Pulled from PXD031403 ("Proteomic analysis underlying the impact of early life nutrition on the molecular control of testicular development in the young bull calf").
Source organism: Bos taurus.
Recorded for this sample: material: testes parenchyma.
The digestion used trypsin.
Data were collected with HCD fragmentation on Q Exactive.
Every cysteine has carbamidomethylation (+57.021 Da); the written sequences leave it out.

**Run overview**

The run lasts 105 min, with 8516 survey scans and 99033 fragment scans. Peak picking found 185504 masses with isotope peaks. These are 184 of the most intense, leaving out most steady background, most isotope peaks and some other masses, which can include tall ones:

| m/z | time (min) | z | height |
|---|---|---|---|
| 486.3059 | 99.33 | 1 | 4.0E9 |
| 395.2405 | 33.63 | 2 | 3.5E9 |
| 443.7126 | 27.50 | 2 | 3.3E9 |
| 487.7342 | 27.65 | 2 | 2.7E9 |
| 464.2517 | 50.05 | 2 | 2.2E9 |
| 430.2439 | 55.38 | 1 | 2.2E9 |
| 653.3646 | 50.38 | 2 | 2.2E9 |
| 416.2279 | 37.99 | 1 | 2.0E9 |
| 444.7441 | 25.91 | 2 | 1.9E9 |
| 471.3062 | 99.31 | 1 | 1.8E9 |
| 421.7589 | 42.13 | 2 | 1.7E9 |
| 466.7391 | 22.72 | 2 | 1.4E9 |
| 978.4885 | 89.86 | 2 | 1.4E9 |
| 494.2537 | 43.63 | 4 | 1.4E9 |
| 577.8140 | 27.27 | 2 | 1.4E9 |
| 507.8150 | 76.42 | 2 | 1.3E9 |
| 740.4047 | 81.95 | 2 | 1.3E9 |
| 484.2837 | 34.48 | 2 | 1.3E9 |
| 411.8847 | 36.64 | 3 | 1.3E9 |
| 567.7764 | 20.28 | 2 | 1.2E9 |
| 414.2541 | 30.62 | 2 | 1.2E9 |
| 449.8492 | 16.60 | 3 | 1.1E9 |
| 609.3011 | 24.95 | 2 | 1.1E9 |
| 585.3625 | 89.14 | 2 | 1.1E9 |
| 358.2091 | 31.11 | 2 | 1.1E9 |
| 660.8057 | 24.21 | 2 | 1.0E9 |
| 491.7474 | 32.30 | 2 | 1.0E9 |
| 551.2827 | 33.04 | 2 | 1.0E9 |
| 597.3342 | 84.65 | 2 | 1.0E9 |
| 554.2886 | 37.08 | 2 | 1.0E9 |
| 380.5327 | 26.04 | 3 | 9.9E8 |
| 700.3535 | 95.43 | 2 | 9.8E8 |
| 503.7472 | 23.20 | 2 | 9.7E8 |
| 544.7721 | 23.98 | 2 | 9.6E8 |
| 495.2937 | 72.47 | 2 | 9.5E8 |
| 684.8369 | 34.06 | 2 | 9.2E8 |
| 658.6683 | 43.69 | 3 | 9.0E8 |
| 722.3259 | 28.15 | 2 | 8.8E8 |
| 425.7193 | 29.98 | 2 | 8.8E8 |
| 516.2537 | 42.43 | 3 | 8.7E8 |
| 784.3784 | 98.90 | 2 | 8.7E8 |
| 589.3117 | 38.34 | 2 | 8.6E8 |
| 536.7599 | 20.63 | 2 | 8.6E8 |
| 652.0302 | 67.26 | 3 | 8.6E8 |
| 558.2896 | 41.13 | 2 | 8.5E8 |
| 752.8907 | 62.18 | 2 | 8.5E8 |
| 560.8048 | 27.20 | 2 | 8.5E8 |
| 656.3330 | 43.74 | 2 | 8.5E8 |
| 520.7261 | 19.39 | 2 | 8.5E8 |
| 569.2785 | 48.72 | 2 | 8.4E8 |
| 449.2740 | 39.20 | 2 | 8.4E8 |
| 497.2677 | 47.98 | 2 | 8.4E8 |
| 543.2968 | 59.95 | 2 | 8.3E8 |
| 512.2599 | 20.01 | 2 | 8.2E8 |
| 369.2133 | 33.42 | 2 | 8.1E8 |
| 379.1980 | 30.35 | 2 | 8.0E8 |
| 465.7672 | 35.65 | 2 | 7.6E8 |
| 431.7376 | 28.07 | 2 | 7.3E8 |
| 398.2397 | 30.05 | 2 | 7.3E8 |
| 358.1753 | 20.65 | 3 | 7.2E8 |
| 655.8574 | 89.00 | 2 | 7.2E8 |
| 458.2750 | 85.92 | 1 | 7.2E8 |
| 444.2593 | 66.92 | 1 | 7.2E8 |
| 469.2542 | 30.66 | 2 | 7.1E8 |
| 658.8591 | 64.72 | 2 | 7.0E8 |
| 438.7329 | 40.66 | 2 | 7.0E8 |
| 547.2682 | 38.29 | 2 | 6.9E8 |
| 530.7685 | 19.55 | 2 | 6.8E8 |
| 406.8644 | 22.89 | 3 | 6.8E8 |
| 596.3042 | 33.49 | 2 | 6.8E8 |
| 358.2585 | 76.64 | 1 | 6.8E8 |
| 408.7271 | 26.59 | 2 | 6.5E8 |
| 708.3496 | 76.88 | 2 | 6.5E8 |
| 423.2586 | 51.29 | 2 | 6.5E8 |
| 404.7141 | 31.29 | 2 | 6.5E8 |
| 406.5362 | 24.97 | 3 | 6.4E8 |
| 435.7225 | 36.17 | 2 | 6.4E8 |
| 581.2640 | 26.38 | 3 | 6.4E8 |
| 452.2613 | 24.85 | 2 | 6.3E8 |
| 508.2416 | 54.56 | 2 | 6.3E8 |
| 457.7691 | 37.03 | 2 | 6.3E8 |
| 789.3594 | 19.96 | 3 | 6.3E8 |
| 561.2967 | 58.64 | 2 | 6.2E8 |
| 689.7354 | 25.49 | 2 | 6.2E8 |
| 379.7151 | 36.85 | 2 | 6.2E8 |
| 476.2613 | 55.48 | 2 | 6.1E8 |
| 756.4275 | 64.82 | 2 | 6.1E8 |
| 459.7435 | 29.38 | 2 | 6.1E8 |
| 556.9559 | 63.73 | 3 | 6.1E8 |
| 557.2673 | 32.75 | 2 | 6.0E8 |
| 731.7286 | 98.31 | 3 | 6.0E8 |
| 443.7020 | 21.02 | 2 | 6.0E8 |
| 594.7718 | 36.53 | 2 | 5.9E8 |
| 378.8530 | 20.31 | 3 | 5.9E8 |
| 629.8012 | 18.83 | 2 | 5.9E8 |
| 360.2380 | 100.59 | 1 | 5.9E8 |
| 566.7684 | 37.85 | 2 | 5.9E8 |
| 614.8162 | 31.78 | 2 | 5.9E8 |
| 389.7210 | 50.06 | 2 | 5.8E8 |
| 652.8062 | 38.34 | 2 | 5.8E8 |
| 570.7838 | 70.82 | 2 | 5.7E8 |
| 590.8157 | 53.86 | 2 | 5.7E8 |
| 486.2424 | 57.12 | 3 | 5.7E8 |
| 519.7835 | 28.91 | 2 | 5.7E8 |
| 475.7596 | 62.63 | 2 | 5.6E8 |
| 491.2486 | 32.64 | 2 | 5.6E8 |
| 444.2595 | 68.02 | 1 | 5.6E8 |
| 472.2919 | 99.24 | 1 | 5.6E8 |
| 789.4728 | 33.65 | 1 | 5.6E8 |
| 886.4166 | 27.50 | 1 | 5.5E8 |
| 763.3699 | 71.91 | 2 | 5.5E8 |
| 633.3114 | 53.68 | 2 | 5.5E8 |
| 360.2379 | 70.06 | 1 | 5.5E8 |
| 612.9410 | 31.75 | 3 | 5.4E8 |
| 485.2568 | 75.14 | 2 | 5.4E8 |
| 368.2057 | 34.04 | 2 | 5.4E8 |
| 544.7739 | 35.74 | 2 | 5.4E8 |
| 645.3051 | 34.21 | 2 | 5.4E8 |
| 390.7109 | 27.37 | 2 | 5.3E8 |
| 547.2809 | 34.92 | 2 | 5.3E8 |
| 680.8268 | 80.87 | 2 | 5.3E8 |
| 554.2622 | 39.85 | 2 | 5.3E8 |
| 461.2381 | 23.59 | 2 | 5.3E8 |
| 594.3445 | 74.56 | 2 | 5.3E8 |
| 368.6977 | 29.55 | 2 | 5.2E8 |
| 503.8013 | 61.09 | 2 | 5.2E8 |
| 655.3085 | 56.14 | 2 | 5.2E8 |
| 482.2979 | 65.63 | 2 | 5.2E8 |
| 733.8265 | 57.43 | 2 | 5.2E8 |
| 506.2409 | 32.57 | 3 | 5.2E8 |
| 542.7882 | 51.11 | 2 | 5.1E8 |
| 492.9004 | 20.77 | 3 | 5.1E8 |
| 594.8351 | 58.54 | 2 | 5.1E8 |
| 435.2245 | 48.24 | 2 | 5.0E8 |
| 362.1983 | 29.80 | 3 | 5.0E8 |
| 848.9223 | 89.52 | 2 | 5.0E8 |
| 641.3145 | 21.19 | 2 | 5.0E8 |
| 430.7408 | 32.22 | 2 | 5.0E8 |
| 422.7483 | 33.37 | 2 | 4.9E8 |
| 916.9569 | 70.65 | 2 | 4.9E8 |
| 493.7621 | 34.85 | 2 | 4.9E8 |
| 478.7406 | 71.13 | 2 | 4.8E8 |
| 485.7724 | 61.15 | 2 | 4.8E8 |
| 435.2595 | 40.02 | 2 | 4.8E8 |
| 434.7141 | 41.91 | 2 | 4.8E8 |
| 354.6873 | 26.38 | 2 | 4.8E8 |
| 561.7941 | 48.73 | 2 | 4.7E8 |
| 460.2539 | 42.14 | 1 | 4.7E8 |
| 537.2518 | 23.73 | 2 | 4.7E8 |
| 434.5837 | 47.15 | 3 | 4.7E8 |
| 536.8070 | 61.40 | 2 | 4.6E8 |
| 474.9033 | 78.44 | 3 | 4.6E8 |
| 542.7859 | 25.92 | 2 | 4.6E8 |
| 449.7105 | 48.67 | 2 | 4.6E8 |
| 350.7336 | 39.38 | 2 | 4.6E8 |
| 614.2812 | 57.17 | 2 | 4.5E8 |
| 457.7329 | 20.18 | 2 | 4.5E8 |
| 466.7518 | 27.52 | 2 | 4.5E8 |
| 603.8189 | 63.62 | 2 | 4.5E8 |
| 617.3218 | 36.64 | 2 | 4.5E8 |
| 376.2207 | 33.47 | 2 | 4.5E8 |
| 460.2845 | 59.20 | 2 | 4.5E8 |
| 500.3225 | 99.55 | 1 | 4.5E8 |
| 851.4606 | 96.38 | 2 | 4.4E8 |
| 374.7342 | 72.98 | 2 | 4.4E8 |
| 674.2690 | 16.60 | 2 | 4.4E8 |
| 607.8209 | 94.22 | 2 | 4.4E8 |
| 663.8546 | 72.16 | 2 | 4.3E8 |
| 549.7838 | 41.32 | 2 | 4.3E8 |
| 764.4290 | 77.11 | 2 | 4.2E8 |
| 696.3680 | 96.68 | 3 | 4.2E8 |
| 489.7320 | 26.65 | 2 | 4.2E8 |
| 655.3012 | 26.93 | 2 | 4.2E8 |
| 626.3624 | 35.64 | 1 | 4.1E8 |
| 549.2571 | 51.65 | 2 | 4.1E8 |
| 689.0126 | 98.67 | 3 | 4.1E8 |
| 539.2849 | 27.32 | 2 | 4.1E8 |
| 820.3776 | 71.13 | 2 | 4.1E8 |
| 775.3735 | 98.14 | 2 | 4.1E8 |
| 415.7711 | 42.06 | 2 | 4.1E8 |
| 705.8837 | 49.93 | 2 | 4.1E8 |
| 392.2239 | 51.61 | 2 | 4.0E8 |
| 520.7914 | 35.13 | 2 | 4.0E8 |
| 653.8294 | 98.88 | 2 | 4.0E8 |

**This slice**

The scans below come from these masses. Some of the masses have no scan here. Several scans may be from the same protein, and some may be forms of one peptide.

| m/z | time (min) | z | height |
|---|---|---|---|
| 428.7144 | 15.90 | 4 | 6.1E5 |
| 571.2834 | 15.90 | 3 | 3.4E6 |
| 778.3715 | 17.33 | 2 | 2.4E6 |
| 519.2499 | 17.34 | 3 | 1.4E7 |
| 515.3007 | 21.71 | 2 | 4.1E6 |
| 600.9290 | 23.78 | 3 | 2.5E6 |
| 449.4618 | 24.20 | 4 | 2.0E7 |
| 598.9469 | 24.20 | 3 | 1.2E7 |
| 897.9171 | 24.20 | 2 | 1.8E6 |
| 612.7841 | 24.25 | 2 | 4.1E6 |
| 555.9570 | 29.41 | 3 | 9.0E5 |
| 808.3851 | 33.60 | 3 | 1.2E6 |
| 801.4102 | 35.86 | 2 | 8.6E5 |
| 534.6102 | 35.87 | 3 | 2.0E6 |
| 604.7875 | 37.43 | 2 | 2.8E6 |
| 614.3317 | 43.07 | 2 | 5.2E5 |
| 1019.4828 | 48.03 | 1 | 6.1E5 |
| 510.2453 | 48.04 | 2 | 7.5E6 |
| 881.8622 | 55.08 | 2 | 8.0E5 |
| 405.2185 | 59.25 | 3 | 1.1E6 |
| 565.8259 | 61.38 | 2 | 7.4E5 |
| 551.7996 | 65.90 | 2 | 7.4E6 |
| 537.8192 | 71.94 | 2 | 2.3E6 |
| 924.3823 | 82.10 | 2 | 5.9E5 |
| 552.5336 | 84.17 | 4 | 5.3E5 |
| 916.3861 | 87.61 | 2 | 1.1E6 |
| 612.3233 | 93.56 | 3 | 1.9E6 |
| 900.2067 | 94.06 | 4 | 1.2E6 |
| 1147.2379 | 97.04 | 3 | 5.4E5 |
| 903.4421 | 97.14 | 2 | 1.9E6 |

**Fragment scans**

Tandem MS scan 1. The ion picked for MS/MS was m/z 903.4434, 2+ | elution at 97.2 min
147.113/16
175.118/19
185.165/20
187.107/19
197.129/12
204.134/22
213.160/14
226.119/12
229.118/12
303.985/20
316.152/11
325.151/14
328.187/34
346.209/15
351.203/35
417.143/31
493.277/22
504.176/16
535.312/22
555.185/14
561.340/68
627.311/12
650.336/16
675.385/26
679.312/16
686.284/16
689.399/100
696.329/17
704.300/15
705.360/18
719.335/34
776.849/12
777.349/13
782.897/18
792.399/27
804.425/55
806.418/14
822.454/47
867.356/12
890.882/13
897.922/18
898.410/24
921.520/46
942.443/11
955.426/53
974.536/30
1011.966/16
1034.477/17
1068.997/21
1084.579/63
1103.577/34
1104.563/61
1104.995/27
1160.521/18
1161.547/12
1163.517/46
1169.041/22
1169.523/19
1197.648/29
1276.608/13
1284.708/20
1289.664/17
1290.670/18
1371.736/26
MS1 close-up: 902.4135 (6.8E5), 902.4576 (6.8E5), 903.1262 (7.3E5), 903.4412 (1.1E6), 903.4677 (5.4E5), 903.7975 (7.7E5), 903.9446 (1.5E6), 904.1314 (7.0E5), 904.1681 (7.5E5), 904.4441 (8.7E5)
Peptide matches:
  ETGM[Oxidation]SSLYVFNPIFGK (firm, 99%)
From: ER membrane protein complex subunit 1 (EMC1, A0A3Q1LW48)
Interpreted peaks:
y_1 147.113
y_2-NH3 187.107
y_2 204.134
y_3 351.203
b_4-H2O 417.143
b_5-H2O 504.176
y_5 561.340
y_6 675.385
b_7-H2O 704.300
y_7 822.454
b_8-H2O 867.356
y_8 921.520
y_9 1084.579
y_11 1284.708
y_12 1371.736
Further peaks fit a co-eluting peptide: VIDVFAM[Oxidation]PQSGTGVSVEAVDPVFQAK/3 at m/z 903.13, with b_2 213.160, b_3 328.187, y_3 346.209, y_4 493.277, y_6 689.399, b_7 792.399, y_7 804.425, y_9 974.536, y_10 1103.577

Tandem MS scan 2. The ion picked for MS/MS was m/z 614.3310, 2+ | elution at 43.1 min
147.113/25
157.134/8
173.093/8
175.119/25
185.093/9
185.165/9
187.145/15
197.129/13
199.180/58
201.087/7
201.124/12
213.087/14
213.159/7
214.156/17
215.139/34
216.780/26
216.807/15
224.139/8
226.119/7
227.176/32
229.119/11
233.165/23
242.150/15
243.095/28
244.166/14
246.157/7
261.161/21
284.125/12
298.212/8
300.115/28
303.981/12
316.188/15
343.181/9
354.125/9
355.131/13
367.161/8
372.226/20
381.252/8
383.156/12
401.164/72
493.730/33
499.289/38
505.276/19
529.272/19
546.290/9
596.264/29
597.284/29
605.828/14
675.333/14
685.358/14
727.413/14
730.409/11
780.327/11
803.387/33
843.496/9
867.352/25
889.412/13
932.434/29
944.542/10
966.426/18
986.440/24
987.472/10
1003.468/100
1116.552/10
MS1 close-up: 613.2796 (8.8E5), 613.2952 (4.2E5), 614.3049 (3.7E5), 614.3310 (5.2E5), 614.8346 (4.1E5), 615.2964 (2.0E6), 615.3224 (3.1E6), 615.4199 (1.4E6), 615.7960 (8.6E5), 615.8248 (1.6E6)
Peptide matches:
  DPATLSTGLPQK (good, 90%)
From: Rap guanine nucleotide exchange factor 6 (RAPGEF6, F1MS53)
Interpreted peaks:
y_1 147.113
a_2 185.093
b_2 213.087
b_3 284.125
b_4-H2O 367.161
y_3 372.226
y_10-H2O(2+) 499.289
y_7 730.409
y_8 843.496
y_9 944.542

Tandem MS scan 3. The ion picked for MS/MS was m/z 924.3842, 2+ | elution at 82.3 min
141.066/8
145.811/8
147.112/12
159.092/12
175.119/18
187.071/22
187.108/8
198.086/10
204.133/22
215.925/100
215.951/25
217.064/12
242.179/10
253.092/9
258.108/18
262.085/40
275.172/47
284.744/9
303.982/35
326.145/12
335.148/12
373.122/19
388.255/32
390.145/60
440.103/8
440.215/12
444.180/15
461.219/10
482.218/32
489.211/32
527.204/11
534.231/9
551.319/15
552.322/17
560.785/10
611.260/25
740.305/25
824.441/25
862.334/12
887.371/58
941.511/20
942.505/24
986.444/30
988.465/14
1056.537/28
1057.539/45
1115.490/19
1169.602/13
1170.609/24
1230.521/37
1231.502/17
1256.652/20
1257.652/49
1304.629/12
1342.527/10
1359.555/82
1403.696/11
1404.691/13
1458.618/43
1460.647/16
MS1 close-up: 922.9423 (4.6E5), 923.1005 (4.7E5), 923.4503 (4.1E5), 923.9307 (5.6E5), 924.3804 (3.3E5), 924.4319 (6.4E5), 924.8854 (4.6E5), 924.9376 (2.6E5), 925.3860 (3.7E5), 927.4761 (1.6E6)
Peptide matches:
  M[Oxidation]NQVEDEVFEEFCR (firm, 99%)
From: Structural maintenance of chromosomes protein 1A (SMC1A, O97593)
Interpreted peaks:
y_1 175.119
b_2-CH4SO 198.086
b_2 262.085
b_3-CH4SO 326.145
y_2 335.148
b_3-NH3 373.122
b_3 390.145
a_4 461.219
y_3 482.218
b_4 489.211
y_4 611.260
y_5 740.305
b_7 862.334
y_6 887.371
y_7 986.444
y_8 1115.490
y_9 1230.521
y_10-NH3 1342.527
y_10 1359.555
y_11 1458.618
Further peaks fit a co-eluting peptide: GEADAM[Oxidation]SLDGGYLYIAGK/2 at m/z 923.93, with y_1 147.112, b_2 187.071, y_2 204.133, b_3 258.108, y_3 275.172, y_4 388.255, y_5 551.319, y_9 941.511, y_10 1056.537, y_12 1256.652, y_13 1403.696

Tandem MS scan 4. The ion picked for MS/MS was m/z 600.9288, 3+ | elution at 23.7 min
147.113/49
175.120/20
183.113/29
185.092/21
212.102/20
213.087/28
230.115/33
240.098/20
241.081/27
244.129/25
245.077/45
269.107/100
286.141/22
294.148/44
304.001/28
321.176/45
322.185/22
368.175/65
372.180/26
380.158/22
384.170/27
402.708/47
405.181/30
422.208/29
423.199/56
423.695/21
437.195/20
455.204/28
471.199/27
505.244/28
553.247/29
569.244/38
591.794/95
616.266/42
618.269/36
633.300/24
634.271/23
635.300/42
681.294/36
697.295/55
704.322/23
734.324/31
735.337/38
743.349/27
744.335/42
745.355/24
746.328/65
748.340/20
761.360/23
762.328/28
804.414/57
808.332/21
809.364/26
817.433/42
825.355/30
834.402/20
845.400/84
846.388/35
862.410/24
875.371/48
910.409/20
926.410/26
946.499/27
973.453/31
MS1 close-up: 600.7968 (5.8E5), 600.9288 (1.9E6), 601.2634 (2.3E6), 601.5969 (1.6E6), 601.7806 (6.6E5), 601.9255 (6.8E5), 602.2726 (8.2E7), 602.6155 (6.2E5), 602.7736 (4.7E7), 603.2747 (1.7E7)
Peptide matches:
  MHVSYQETQQM[Oxidation]QM[Oxidation]K (firm, 99%)
From: Kinectin 1 (KTN1, A0AAA9SFW6)
Interpreted peaks:
y_1 147.113
b_2 269.107
y_2 294.148
b_3 368.175
y_3-NH3 405.181
y_3 422.208
b_4-H2O 437.195
b_4 455.204
y_4-CH4SO 505.244
y_4 569.244
b_5 618.269
y_5-CH4SO 633.300
b_11-H2O(2+) 681.294
y_5 697.295
b_6 746.328
y_6-CH4SO 761.360
y_6-NH3 808.332
y_6 825.355
y_7-CH4SO 862.410
b_7 875.371
y_7 926.410

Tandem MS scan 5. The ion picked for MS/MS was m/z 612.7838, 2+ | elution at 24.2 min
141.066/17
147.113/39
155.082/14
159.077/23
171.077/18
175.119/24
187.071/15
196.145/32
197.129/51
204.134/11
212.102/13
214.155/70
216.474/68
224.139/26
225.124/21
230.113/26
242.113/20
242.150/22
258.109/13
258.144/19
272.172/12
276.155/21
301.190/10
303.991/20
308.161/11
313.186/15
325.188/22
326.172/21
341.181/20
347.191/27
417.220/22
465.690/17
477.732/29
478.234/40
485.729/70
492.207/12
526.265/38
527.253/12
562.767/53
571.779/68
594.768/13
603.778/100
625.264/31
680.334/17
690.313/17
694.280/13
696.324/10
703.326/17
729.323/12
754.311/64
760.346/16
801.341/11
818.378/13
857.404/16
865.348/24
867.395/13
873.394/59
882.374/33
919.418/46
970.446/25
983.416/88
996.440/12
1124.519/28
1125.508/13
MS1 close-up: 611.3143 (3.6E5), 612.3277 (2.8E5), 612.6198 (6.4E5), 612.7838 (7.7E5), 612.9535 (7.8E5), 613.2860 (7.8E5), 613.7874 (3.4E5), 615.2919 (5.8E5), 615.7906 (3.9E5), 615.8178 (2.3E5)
Peptide matches:
  QLTQEM[Oxidation]MAEK (firm, 98%)
From: Kinectin 1 (KTN1, A0AAA9SFW6)
Interpreted peaks:
y_1 147.113
a_2 214.155
b_2-H2O 224.139
b_2-NH3 225.124
b_2 242.150
y_2-H2O 258.144
y_2 276.155
b_3-H2O 325.188
b_3-NH3 326.172
y_3 347.191
y_4 478.234
y_8(2+) 492.207
precursor-H2O(2+) 603.778
y_5 625.264
y_6-CH4SO 690.313
b_6-H2O 729.323
y_6 754.311
y_7-NH3 865.348
y_7 882.374
y_8-CH4SO 919.418
y_8 983.416

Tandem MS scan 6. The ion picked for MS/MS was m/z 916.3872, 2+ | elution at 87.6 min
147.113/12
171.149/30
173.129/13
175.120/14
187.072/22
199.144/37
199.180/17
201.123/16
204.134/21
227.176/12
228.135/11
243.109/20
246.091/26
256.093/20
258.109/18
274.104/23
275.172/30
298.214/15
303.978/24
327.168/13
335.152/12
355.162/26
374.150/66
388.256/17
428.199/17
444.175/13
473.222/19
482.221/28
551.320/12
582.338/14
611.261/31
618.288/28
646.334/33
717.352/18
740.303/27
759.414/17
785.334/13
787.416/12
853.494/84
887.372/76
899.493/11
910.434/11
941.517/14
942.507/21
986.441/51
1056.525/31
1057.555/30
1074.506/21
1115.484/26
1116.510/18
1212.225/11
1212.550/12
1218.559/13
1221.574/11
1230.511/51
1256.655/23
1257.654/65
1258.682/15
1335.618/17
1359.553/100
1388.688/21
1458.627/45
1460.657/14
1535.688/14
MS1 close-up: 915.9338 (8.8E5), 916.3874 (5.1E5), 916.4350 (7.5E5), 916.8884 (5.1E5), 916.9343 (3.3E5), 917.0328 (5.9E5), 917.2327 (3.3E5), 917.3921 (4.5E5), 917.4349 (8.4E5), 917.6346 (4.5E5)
Compared with scan 3, this peptide measures about 15.99 Da lighter. Recurring here: scan 3's y_4, y_5, y_6, y_7, y_8, y_9, y_10 and y_11. Moved by the same mass: that scan's b_2 to 246.091, b_3 to 374.150, b_4 to 473.222.
Peptide matches:
  MNQVEDEVFEEFCR (firm, 99%)
From: Structural maintenance of chromosomes protein 1A (SMC1A, O97593)
Interpreted peaks:
y_1 175.120
b_2 246.091
y_2 335.152
b_3 374.150
b_4 473.222
y_3 482.221
y_4 611.261
y_5 740.303
y_12-NH3(2+) 785.334
y_6 887.372
y_7 986.441
y_8 1115.484
y_9 1230.511
y_10 1359.553
y_11 1458.627
Further peaks fit a co-eluting peptide: GEADAMSLDGGYLYIAGK/2 at m/z 915.93, with y_1 147.113, b_2 187.072, y_2 204.134, b_3 258.109, y_3 275.172, y_4 388.256, b_5 444.175, y_5 551.320, y_12 1256.655

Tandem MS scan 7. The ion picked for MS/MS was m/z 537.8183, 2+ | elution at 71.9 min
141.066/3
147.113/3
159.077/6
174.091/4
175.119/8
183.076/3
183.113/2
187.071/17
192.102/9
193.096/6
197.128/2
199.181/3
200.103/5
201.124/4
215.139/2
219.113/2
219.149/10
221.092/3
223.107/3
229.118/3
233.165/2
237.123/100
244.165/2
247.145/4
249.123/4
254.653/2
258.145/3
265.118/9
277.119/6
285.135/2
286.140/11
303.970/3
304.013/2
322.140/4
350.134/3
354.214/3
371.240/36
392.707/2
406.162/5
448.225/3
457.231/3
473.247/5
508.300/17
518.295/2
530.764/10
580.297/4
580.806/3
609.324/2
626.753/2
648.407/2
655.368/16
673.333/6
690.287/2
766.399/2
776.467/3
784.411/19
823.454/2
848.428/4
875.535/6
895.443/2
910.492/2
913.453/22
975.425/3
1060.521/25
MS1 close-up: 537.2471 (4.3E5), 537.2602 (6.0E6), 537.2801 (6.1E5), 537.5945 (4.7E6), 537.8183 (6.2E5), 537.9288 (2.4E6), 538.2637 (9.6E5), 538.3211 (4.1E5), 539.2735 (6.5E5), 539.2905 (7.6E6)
Peptide matches:
  AQVQLQLFK (good, 90%)
From: Structural maintenance of chromosomes protein 1A (SMC1A, O97593)
Interpreted peaks:
y_1 147.113
b_2-NH3 183.076
b_2 200.103
y_4-NH3 518.295
y_5 648.407
y_6 776.467
y_7 875.535

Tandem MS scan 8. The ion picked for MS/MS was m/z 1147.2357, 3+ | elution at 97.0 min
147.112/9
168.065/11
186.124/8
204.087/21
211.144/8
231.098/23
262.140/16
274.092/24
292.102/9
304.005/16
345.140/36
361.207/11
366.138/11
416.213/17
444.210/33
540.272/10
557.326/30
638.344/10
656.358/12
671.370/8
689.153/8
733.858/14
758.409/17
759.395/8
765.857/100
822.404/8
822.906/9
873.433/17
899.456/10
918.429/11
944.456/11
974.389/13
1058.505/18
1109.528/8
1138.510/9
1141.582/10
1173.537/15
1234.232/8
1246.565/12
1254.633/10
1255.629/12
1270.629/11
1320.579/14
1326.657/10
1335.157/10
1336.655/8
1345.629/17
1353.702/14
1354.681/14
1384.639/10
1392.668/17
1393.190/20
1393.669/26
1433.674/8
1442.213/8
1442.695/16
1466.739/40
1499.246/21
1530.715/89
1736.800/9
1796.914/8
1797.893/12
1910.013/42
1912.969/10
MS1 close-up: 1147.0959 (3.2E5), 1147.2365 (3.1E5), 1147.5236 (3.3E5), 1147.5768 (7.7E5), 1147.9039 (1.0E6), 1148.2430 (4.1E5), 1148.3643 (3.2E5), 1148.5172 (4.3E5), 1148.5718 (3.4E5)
Peptide matches:
  TENVLVDEPLIHATTYIPLM[Oxidation]DNADSNPVVDK (firm, 99%)
From: Kinectin 1 (KTN1, A0AAA9SFW6)
Interpreted peaks:
y_1 147.112
internal PL 211.144
b_2 231.098
y_2 262.140
b_3 345.140
y_3 361.207
a_4 416.213
b_4 444.210
b_5-NH3 540.272
y_5 557.326
b_6-H2O 638.344
b_6 656.358
y_6 671.370
y_14-CH4SO(2+) 733.858
y_7 758.409
y_14(2+) 765.857
y_15(2+) 822.404
y_15(2+) isotope 822.906
y_8 873.433
y_9 944.456
y_10 1058.505
precursor-NH3(3+) 1141.582
y_11 1173.537
y_23(2+) 1270.629
y_12 1320.579
y_24-NH3(2+) 1326.657
y_24(2+) 1335.157
y_25(2+) 1392.668
y_13 1433.674
b_26(2+) 1442.213
y_14 1530.715
b_16 1796.914
b_17 1910.013

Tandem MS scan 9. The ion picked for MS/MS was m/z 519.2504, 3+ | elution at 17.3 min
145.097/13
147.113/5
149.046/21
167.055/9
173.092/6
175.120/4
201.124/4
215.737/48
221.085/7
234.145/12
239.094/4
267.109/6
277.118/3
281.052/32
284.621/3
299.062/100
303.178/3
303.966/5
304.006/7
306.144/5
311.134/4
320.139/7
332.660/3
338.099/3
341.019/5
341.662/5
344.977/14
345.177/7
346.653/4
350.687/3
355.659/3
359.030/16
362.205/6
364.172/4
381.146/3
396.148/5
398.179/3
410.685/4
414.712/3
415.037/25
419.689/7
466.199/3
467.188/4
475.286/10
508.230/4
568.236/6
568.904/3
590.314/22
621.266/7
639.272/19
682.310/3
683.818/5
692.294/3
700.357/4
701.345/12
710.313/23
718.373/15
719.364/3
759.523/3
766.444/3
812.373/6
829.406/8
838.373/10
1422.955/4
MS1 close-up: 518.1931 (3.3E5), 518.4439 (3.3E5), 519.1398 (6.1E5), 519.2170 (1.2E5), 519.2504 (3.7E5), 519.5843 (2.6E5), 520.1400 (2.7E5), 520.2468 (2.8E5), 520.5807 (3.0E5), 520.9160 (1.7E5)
Peptide matches:
  TAEHEAAQQDLQSK (firm, 99%)
From: Kinectin 1 (KTN1, A0AAA9SFW6)
Interpreted peaks:
a_2 145.097
y_1 147.113
b_2 173.092
y_2 234.145
b_5(2+) 284.621
b_6-H2O(2+) 311.134
b_6(2+) 320.139
y_3-NH3 345.177
b_7-H2O(2+) 346.653
y_6-H2O(2+) 350.687
b_7(2+) 355.659
y_3 362.205
internal EHE 396.148
b_8-H2O(2+) 410.685
y_7-H2O(2+) 414.712
b_8(2+) 419.689
internal AEHE 467.188
y_4 475.286
b_5 568.236
y_5 590.314
b_6-H2O 621.266
b_6 639.272
y_12-NH3(2+) 683.818
b_7-H2O 692.294
y_6-H2O 700.357
y_6-NH3 701.345
b_7 710.313
y_6 718.373
y_7-NH3 829.406
b_8 838.373

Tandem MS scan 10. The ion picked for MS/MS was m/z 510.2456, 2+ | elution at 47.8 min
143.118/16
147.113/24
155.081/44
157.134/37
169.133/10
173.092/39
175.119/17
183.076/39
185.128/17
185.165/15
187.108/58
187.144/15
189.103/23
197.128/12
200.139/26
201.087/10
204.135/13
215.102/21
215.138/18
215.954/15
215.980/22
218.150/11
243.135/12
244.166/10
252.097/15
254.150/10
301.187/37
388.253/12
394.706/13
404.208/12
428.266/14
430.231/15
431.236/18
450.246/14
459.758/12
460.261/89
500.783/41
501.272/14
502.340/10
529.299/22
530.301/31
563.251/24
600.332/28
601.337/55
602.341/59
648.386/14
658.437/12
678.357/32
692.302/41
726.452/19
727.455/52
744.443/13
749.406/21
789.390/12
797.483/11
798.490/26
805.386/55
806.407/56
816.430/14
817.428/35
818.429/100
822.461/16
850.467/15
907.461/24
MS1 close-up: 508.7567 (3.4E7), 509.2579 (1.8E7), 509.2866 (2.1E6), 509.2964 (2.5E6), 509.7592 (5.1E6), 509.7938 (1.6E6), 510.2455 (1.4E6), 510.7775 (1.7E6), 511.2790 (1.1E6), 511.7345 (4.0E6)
Peptide matches:
  DVLEQMER (good, 90%)
From: Kinectin 1 (KTN1, A0AAA9SFW6)
Interpreted peaks:
y_1 175.119
a_2 187.108
b_2 215.102
y_5 692.302
y_6 805.386

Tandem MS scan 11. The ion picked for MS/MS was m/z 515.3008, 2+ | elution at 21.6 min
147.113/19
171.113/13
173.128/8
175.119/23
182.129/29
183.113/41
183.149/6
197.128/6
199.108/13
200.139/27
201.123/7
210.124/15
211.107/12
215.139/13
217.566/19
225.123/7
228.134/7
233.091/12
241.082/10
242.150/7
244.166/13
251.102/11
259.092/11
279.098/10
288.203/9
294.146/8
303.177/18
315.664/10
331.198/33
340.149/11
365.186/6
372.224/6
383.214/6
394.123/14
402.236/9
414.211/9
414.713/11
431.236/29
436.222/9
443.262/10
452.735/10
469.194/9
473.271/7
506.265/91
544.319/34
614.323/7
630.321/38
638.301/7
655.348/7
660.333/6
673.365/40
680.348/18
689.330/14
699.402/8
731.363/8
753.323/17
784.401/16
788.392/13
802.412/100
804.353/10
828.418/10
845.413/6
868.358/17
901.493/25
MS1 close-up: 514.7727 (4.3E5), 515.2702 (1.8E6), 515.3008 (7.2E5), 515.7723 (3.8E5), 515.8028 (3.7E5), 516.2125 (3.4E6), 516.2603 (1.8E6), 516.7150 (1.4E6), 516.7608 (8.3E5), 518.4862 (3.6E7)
Peptide matches:
  KVESLAAPSK (good, 90%)
From: Kinectin 1 (KTN1, A0AAA9SFW6)
Interpreted peaks:
y_1 147.113
y_5-H2O(2+) 228.134
y_3 331.198
y_4 402.236
y_5 473.271
b_7 699.402
y_9 901.493

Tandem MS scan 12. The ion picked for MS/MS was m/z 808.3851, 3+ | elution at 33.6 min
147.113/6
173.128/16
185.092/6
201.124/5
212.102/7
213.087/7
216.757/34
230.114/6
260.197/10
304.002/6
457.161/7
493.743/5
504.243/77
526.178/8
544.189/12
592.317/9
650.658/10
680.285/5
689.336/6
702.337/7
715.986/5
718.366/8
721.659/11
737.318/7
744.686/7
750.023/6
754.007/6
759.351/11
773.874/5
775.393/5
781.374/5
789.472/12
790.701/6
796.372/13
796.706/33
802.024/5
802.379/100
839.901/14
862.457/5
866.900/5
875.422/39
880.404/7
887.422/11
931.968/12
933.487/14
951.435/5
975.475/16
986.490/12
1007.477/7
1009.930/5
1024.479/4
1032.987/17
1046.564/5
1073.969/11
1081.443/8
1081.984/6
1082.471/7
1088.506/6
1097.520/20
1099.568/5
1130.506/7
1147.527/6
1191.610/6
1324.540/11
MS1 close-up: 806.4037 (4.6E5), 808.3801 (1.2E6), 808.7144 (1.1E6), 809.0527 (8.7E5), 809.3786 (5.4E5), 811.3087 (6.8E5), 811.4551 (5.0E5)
Peptide matches:
  QTEDSLANEHDHLASKEEELK (firm, 99%)
From: Kinectin 1 (KTN1, A0AAA9SFW6)
Interpreted peaks:
y_1 147.113
b_2-H2O 212.102
b_2-NH3 213.087
b_2 230.114
y_2 260.197
b_4-NH3 457.161
b_5-NH3 544.189
y_10(2+) 592.317
b_12-H2O(2+) 680.285
y_12(2+) 718.366
b_13-NH3(2+) 737.318
y_13-H2O(2+) 773.874
precursor-H2O(3+) 802.379
y_14(2+) 839.901
y_7 862.457
y_15-NH3(2+) 866.900
y_15(2+) 875.422
b_16-NH3(2+) 880.404
y_16(2+) 931.968
y_8 933.487
y_17(2+) 975.475
y_18-NH3(2+) 1024.479
y_18(2+) 1032.987
y_9 1046.564
b_19-NH3(2+) 1073.969
b_19(2+) 1082.471
y_19-H2O(2+) 1088.506
y_19(2+) 1097.520
b_20-NH3(2+) 1130.506
Further peaks fit a co-eluting peptide: TVETRDGQVINETSQHHDDLE/3 at m/z 808.37, with b_2 201.124, b_6 702.337, b_8 887.422, b_9 986.490, b_10 1099.568, y_11 1324.540

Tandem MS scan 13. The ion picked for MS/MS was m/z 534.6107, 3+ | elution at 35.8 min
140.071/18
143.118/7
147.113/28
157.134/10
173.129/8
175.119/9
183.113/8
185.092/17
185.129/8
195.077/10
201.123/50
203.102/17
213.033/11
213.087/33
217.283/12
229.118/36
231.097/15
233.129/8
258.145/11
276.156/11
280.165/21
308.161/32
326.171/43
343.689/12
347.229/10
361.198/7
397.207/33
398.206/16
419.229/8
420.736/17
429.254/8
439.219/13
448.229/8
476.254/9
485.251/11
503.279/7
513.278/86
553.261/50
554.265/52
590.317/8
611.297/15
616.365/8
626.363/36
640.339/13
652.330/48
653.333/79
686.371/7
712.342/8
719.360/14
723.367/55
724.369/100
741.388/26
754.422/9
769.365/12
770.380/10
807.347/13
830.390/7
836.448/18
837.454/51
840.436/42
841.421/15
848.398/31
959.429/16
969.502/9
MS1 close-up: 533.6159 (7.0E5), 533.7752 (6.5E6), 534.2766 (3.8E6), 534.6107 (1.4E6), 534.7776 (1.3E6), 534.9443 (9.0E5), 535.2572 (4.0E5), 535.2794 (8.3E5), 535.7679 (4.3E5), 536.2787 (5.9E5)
Peptide matches:
  RLQDLQEENESLK (firm, 99%)
From: Kinectin 1 (KTN1, A0AAA9SFW6)
Interpreted peaks:
y_1 147.113
y_3 347.229
b_4 513.278
y_5 590.317
b_5 626.363
y_6 719.360
y_12(2+) 723.367
b_6 754.422
y_7-H2O 830.390
y_7 848.398
y_8-NH3 959.429

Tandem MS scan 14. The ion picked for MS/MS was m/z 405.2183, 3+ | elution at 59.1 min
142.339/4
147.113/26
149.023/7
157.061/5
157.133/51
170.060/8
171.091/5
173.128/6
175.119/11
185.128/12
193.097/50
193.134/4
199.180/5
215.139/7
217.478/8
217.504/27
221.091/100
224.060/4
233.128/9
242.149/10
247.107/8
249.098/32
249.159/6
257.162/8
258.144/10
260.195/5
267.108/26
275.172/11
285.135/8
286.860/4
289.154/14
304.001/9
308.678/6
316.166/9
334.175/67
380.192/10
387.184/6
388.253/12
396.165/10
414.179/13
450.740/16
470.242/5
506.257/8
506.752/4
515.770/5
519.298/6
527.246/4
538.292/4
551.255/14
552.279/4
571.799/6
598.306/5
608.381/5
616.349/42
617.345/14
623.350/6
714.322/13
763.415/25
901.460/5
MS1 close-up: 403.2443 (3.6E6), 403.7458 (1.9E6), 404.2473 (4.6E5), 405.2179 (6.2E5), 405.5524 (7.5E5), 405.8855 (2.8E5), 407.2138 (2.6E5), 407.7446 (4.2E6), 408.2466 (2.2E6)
Peptide matches:
  ALEHFPMLQK (firm, 99%)
From: Glycerol-3-phosphate dehydrogenase, mitochondrial (GPD2, A6QLU1)
Interpreted peaks:
y_1 147.113
a_2 157.133
b_2 185.128
y_2-H2O 257.162
y_2-NH3 258.144
y_2 275.172
y_5(2+) 308.678
internal LEH 380.192
y_3 388.253
internal EHF-H2O 396.165
internal EHF 414.179
y_7(2+) 450.740
b_8(2+) 470.242
y_8-H2O(2+) 506.257
y_8-NH3(2+) 506.752
y_4 519.298
y_9(2+) 571.799
b_5 598.306
y_5 616.349
y_6 763.415

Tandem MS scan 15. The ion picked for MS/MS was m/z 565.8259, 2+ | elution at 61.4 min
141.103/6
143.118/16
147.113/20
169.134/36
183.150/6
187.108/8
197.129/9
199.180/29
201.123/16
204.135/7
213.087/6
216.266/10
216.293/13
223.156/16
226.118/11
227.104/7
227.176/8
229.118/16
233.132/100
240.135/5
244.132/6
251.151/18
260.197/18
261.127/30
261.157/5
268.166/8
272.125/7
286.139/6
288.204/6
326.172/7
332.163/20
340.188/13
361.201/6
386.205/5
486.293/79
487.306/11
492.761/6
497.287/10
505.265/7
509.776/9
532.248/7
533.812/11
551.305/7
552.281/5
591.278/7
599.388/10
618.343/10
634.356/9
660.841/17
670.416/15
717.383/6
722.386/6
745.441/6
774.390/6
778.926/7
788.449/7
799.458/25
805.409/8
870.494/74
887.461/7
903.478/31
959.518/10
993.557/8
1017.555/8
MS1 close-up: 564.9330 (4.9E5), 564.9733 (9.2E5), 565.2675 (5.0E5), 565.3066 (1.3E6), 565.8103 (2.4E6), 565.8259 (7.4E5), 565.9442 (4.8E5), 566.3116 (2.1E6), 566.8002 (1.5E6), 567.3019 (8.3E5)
Peptide matches:
  FLLPYVHNK (speculative, 30%)
  LIDGILTEQK selected as M+1 (speculative, 5%)
The fragments do not clearly separate these candidates.
From: Protein prenyltransferase alpha subunit repeat containing 1 (PTAR1, A0AAA9T7H1), if the peptide is right
Interpreted peaks under the best match:
y_1 147.113
y_2-NH3 244.132
b_2 261.157
b_8(2+) 492.761
y_4 497.287
b_5 634.356
b_7 870.494
Further peaks fit a co-eluting peptide: M[Oxidation]IAEAIPELK/2 at m/z 565.81, with y_2 260.197, b_2 261.127, b_3 332.163, y_4 486.293, y_6 670.416, y_7 799.458

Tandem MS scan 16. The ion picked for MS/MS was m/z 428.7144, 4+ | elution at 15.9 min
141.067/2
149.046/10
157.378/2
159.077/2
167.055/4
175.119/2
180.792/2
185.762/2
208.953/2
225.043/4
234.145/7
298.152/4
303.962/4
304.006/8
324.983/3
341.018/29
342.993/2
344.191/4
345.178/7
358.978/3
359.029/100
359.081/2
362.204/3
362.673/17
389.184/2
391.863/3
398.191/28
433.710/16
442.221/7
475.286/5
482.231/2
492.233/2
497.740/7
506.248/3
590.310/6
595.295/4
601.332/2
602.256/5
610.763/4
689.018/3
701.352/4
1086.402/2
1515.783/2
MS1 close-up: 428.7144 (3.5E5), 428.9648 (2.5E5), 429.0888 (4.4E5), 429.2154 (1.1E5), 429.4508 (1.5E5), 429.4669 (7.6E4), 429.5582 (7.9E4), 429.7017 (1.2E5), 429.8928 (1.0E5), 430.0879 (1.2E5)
Compared with scan 9, the neutral mass is about 156.10 Da heavier. Shared peaks include scan 9's y_2, y_3, y_4 and y_5. Shifted by that mass, divided by the ion's charge: scan 9's b_5(2+) to 362.673 (b_6(2+) here), b_6(2+) to 398.191 (b_7(2+) here), b_7(2+) to 433.710 (b_8(2+) here), b_8(2+) to 497.740 (b_9(2+) here).
Peptide matches:
  RTAEHEAAQQDLQSK (firm, 99%)
From: Kinectin 1 (KTN1, A0AAA9SFW6)
Interpreted peaks:
y_2 234.145
b_5(2+) 298.152
y_3-H2O 344.191
y_3-NH3 345.178
y_3 362.204
b_6(2+) 362.673
b_7-H2O(2+) 389.184
b_7(2+) 398.191
b_8(2+) 433.710
y_4 475.286
b_9(2+) 497.740
y_5 590.310
b_5 595.295
b_11-NH3(2+) 610.763
y_6-NH3 701.352

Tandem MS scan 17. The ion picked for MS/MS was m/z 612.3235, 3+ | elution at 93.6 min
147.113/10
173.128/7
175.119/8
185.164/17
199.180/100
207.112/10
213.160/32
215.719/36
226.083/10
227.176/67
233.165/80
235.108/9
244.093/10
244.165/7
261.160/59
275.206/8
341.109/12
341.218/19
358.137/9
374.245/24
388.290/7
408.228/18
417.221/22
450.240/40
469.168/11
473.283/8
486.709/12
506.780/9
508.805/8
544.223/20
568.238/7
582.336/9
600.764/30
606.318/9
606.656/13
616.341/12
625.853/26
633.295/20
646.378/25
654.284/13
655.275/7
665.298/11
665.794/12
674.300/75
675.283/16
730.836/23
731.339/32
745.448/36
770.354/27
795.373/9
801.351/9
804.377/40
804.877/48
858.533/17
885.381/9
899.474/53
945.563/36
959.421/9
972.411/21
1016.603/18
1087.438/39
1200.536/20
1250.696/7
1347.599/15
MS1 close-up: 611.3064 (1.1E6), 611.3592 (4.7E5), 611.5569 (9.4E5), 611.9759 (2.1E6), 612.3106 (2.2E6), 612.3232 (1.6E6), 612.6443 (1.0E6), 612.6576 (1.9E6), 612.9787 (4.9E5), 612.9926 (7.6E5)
Peptide matches:
  QNDQVSFASLVEELKK (firm, 99%)
From: Kinectin 1 (KTN1, A0AAA9SFW6)
Interpreted peaks:
y_1 147.113
b_2-NH3 226.083
y_2 275.206
b_3-NH3 341.109
b_3 358.137
y_3 388.290
b_4-NH3 469.168
y_8(2+) 473.283
y_9(2+) 508.805
b_5-NH3 568.238
y_10(2+) 582.336
precursor-H2O(3+) 606.318
precursor-NH3(3+) 606.656
y_11(2+) 625.853
y_5 646.378
b_6-H2O 654.284
b_6-NH3 655.275
y_6 745.448
b_7-H2O 801.351
y_7 858.533
y_8 945.563
b_9-H2O 959.421
y_9 1016.603
y_11 1250.696
Further peaks fit a co-eluting peptide: ILFIFIDSDHTDNQR/3 at m/z 611.98, with y_1 175.119, b_2 227.176, b_3 374.245, y_3 417.221, y_5 633.295, y_6 770.354, y_7 885.381, y_8 972.411, y_9 1087.438, y_11 1347.599

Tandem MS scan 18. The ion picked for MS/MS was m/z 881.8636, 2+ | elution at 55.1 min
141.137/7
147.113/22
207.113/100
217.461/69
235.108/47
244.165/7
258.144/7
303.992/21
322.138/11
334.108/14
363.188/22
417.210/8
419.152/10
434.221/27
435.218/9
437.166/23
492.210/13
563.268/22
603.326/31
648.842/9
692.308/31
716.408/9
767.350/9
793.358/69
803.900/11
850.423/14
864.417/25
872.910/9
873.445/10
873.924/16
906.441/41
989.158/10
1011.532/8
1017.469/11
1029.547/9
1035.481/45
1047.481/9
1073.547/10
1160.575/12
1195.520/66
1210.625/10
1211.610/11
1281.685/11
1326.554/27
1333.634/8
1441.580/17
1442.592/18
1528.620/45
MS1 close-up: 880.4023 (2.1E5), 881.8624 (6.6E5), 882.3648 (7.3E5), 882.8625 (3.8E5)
Peptide matches:
  AYSDMCELTEEASEK (firm, 99%)
From: Regulator of microtubule dynamics protein 3 (RMDN3, Q1JQC5)
Interpreted peaks:
y_1 147.113
a_2 207.113
b_2 235.108
y_2-H2O 258.144
b_3 322.138
internal SDM 334.108
y_3 363.188
b_4-H2O 419.152
y_4 434.221
b_4 437.166
y_5 563.268
y_6 692.308
y_7 793.358
y_8 906.441
y_9-H2O 1017.469
y_9 1035.481
y_10 1195.520
y_11 1326.554
y_12 1441.580
y_12 isotope 1442.592
y_13 1528.620

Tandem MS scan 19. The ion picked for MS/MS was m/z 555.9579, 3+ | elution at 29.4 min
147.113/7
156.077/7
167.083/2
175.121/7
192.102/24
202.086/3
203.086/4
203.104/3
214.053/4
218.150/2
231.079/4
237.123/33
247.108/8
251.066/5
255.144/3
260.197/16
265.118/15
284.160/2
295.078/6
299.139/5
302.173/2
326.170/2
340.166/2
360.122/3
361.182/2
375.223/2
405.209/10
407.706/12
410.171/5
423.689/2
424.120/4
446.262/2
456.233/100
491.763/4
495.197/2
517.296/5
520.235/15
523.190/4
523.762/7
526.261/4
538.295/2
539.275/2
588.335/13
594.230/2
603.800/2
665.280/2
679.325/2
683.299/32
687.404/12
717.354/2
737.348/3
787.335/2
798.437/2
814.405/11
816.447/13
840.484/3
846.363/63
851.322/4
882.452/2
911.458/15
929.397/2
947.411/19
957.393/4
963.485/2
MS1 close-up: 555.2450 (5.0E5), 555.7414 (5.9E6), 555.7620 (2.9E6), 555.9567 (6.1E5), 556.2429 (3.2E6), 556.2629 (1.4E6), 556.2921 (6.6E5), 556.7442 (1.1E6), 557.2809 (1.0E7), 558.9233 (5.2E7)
Peptide matches:
  ERQQHVEAVELEAK (good, 90%)
From: Kinectin 1 (KTN1, A0AAA9SFW6)
Interpreted peaks:
y_1 147.113
y_2 218.150
b_5(2+) 340.166
b_9(2+) 539.275
b_10(2+) 603.800
b_5 679.325
Further peaks fit a co-eluting peptide: M[Oxidation]M[Oxidation]EVAAADIK/2 at m/z 555.76, with y_2 260.197, b_2 295.078, y_3 375.223, b_3 424.120, y_4 446.262, y_5 517.296, b_4 523.190, y_6 588.335, b_5 594.230, y_7 687.404, y_8 816.447, b_8 851.322, y_9 963.485

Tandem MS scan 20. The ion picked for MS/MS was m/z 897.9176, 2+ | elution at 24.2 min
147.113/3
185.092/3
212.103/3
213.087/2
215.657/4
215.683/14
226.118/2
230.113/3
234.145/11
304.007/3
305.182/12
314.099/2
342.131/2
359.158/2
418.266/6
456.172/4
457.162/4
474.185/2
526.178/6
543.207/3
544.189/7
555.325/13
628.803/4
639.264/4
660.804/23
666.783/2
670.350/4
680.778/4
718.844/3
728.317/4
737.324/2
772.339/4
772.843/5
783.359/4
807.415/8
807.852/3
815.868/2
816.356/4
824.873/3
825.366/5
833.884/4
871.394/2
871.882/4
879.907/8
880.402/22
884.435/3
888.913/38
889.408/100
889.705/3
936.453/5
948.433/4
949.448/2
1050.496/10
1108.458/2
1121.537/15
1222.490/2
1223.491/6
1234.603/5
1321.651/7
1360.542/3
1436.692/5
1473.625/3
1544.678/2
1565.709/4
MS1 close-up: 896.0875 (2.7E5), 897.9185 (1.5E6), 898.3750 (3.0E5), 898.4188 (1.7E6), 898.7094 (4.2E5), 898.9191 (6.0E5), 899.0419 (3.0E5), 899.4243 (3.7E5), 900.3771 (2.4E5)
Against scan 12, the neutral mass is about 628.31 Da lighter. Shared peaks include that scan's b_2 and y_1. Shifted by that mass, divided by the ion's charge: that scan's y_7 to 234.145 (y_2 here), y_8 to 305.182 (y_3 here), y_18(2+) to 718.844 (y_13(2+) here), y_19(2+) to 783.359 (y_14(2+) here).
Peptide matches:
  QTEDSLANEHDHLASK (firm, 99%)
From: Kinectin 1 (KTN1, A0AAA9SFW6)
Interpreted peaks:
y_1 147.113
b_2-H2O 212.103
b_2-NH3 213.087
b_2 230.113
y_2 234.145
y_3 305.182
b_3-NH3 342.131
b_3 359.158
y_4 418.266
b_4-H2O 456.172
b_4-NH3 457.162
b_4 474.185
b_5-H2O 543.207
b_5-NH3 544.189
y_5 555.325
y_6 670.350
b_12-NH3(2+) 680.778
y_13(2+) 718.844
b_7-NH3 728.317
b_13-NH3(2+) 737.324
b_14-H2O(2+) 772.339
b_14-NH3(2+) 772.843
y_14(2+) 783.359
y_7 807.415
b_15-H2O(2+) 815.868
b_15-NH3(2+) 816.356
b_15(2+) 824.873
y_15-NH3(2+) 825.366
y_15(2+) 833.884
precursor-H2O(2+) 888.913
precursor-NH3(2+) 889.408
y_8 936.453
y_9 1050.496
b_10-NH3 1108.458
y_10 1121.537
b_11-H2O 1222.490
b_11-NH3 1223.491
y_11 1234.603
y_12 1321.651
b_12-NH3 1360.542
y_13 1436.692
b_13-NH3 1473.625
b_14-NH3 1544.678
y_14 1565.709

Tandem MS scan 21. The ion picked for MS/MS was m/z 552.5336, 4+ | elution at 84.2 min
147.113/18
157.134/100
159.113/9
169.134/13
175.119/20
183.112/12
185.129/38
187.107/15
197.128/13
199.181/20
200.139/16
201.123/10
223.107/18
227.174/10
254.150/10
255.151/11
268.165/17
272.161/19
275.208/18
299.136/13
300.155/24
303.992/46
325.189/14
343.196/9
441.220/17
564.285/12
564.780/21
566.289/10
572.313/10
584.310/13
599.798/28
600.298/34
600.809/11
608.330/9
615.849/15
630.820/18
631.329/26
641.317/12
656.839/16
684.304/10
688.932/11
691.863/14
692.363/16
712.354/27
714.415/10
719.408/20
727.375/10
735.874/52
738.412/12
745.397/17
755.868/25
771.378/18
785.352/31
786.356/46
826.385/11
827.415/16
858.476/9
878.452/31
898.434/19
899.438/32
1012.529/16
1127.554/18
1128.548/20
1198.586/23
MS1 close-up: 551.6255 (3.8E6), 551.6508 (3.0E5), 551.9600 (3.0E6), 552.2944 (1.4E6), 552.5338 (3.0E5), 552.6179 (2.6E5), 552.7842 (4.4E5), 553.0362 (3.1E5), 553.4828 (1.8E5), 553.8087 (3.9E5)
Peptide matches:
  VSVPSNLSYSEWLHGFEKK (firm, 99%)
From: Kinectin 1 (KTN1, A0AAA9SFW6)
Interpreted peaks:
y_1 147.113
a_2 159.113
b_2 187.107
b_3-H2O 268.165
y_2 275.208
b_6-H2O 566.289
b_6 584.310
y_5 608.330
y_10(2+) 630.820
y_16(3+) 641.317
y_11(2+) 712.354
y_6-H2O 727.375
y_6 745.397
y_12(2+) 755.868
y_7 858.476
Further peaks fit a co-eluting peptide: ALSAIADLLTNEHER/3 at m/z 551.63, with y_1 175.119, b_2 185.129, b_3 272.161, b_4 343.196, y_3 441.220, y_5 684.304, y_6 785.352, y_7 898.434

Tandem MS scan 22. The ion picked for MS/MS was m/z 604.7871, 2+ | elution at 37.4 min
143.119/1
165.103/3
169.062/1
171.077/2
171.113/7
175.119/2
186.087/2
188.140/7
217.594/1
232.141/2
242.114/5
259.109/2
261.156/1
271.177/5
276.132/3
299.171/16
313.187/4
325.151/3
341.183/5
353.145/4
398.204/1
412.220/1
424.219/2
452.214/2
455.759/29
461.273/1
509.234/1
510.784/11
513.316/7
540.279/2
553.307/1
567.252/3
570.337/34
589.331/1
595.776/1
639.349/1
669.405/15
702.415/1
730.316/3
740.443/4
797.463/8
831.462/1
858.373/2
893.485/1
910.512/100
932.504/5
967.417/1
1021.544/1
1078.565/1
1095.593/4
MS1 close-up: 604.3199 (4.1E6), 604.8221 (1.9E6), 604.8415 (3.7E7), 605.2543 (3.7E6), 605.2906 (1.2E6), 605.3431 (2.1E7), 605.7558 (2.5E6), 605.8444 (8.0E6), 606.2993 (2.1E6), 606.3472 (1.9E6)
Peptide matches:
  MMDEIQSNLK (fair, 80%)
Interpreted peaks:
y_4 461.273
y_5 589.331
precursor-H2O(2+) 595.776
y_6 702.415
y_7 831.462

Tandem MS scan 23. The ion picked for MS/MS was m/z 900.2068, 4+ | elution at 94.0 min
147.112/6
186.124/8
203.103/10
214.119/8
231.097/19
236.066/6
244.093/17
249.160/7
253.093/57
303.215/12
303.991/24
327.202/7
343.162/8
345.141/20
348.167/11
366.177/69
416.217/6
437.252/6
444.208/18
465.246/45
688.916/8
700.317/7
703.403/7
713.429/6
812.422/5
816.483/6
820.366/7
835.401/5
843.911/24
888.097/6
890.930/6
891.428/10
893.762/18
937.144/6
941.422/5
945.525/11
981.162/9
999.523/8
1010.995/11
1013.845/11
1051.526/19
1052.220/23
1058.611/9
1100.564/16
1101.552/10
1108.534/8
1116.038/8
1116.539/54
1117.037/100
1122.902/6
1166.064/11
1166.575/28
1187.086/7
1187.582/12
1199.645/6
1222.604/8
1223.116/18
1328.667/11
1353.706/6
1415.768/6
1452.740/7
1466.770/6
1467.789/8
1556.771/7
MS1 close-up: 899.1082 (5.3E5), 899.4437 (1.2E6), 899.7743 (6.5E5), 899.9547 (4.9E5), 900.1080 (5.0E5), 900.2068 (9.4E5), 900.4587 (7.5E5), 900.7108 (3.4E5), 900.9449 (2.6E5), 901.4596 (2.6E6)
Peptide matches:
  TENVLVDEPLIHATTYIPLM[Oxidation]DNADSNPVVDKR selected as M+2 (fair, 75%)
  TENVLVDEPLIHATTYIP[Oxidation]LMDNADSNPVVDKR selected as M+2 (speculative, 15%)
Positional isomers that this scan does not fully resolve.
From: Kinectin 1 (KTN1, A0AAA9SFW6)
Interpreted peaks under the best match:
a_2 203.103
b_2 231.097
y_2 303.215
b_3 345.141
a_4 416.217
b_4 444.208
y_6 713.429
y_15-NH3(2+) 835.401
y_15(2+) 843.911
y_27(3+) 1013.845
y_28(3+) 1051.526
y_10 1100.564
y_21(2+) 1187.086
y_21(2+) isotope 1187.582

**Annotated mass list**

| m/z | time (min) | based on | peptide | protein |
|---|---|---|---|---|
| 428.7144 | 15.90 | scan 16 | RTAEHEAAQQDLQSK | KTN1 |
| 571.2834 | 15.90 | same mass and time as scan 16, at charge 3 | RTAEHEAAQQDLQSK | KTN1 |
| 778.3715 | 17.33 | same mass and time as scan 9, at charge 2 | TAEHEAAQQDLQSK | KTN1 |
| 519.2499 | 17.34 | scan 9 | TAEHEAAQQDLQSK | KTN1 |
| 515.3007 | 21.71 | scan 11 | KVESLAAPSK | KTN1 |
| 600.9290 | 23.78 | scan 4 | MHVSYQETQQM[Oxidation]QM[Oxidation]K | KTN1 |
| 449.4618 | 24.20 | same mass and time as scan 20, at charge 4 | QTEDSLANEHDHLASK | KTN1 |
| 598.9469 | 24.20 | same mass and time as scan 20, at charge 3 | QTEDSLANEHDHLASK | KTN1 |
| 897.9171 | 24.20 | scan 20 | QTEDSLANEHDHLASK | KTN1 |
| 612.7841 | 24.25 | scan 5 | QLTQEM[Oxidation]MAEK | KTN1 |
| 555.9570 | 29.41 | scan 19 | ERQQHVEAVELEAK | KTN1 |
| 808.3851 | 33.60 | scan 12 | QTEDSLANEHDHLASKEEELK | KTN1 |
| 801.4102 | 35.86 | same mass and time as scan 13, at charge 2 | RLQDLQEENESLK | KTN1 |
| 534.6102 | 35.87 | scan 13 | RLQDLQEENESLK | KTN1 |
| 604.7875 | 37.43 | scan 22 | MMDEIQSNLK (uncertain) | - |
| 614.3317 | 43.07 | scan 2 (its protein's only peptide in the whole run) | DPATLSTGLPQK | RAPGEF6 (rests on one peptide) |
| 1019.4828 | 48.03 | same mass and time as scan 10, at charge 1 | DVLEQMER | KTN1 |
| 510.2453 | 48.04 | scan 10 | DVLEQMER | KTN1 |
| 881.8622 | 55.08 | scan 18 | AYSDMCELTEEASEK | RMDN3 |
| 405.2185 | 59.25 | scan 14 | ALEHFPMLQK | GPD2 |
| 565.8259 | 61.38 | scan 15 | FLLPYVHNK (only a guess) | PTAR1, if the peptide is right |
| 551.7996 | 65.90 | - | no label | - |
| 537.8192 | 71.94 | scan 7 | AQVQLQLFK | SMC1A |
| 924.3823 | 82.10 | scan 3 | M[Oxidation]NQVEDEVFEEFCR | SMC1A |
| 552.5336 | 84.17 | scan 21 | VSVPSNLSYSEWLHGFEKK | KTN1 |
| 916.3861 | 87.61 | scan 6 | MNQVEDEVFEEFCR | SMC1A |
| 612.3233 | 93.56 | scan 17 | QNDQVSFASLVEELKK | KTN1 |
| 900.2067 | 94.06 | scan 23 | TENVLVDEPLIHATTYIPLM[Oxidation]DNADSNPVVDKR selected as M+2 (site uncertain) | KTN1 |
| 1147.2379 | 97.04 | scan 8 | TENVLVDEPLIHATTYIPLM[Oxidation]DNADSNPVVDK | KTN1 |
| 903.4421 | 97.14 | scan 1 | ETGM[Oxidation]SSLYVFNPIFGK | EMC1 |

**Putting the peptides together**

- Scans 3, 6 and 7: 2 peptides of Structural maintenance of chromosomes protein 1A (SMC1A, O97593). These scans cover residues 219-227 and 769-782 of its 1233 residues.
- Scans 4, 5, 8, 9, 10, 11, 12, 13, 16, 17, 19, 20, 21 and 23: 14 peptides of Kinectin 1 (KTN1, A0AAA9SFW6). These scans cover residues 180-189, 218-249, 357-366, 394-407, 507-521, 618-638, 728-735, 786-801, 896-908, 1060-1073 and 1083-1101 of its 1357 residues.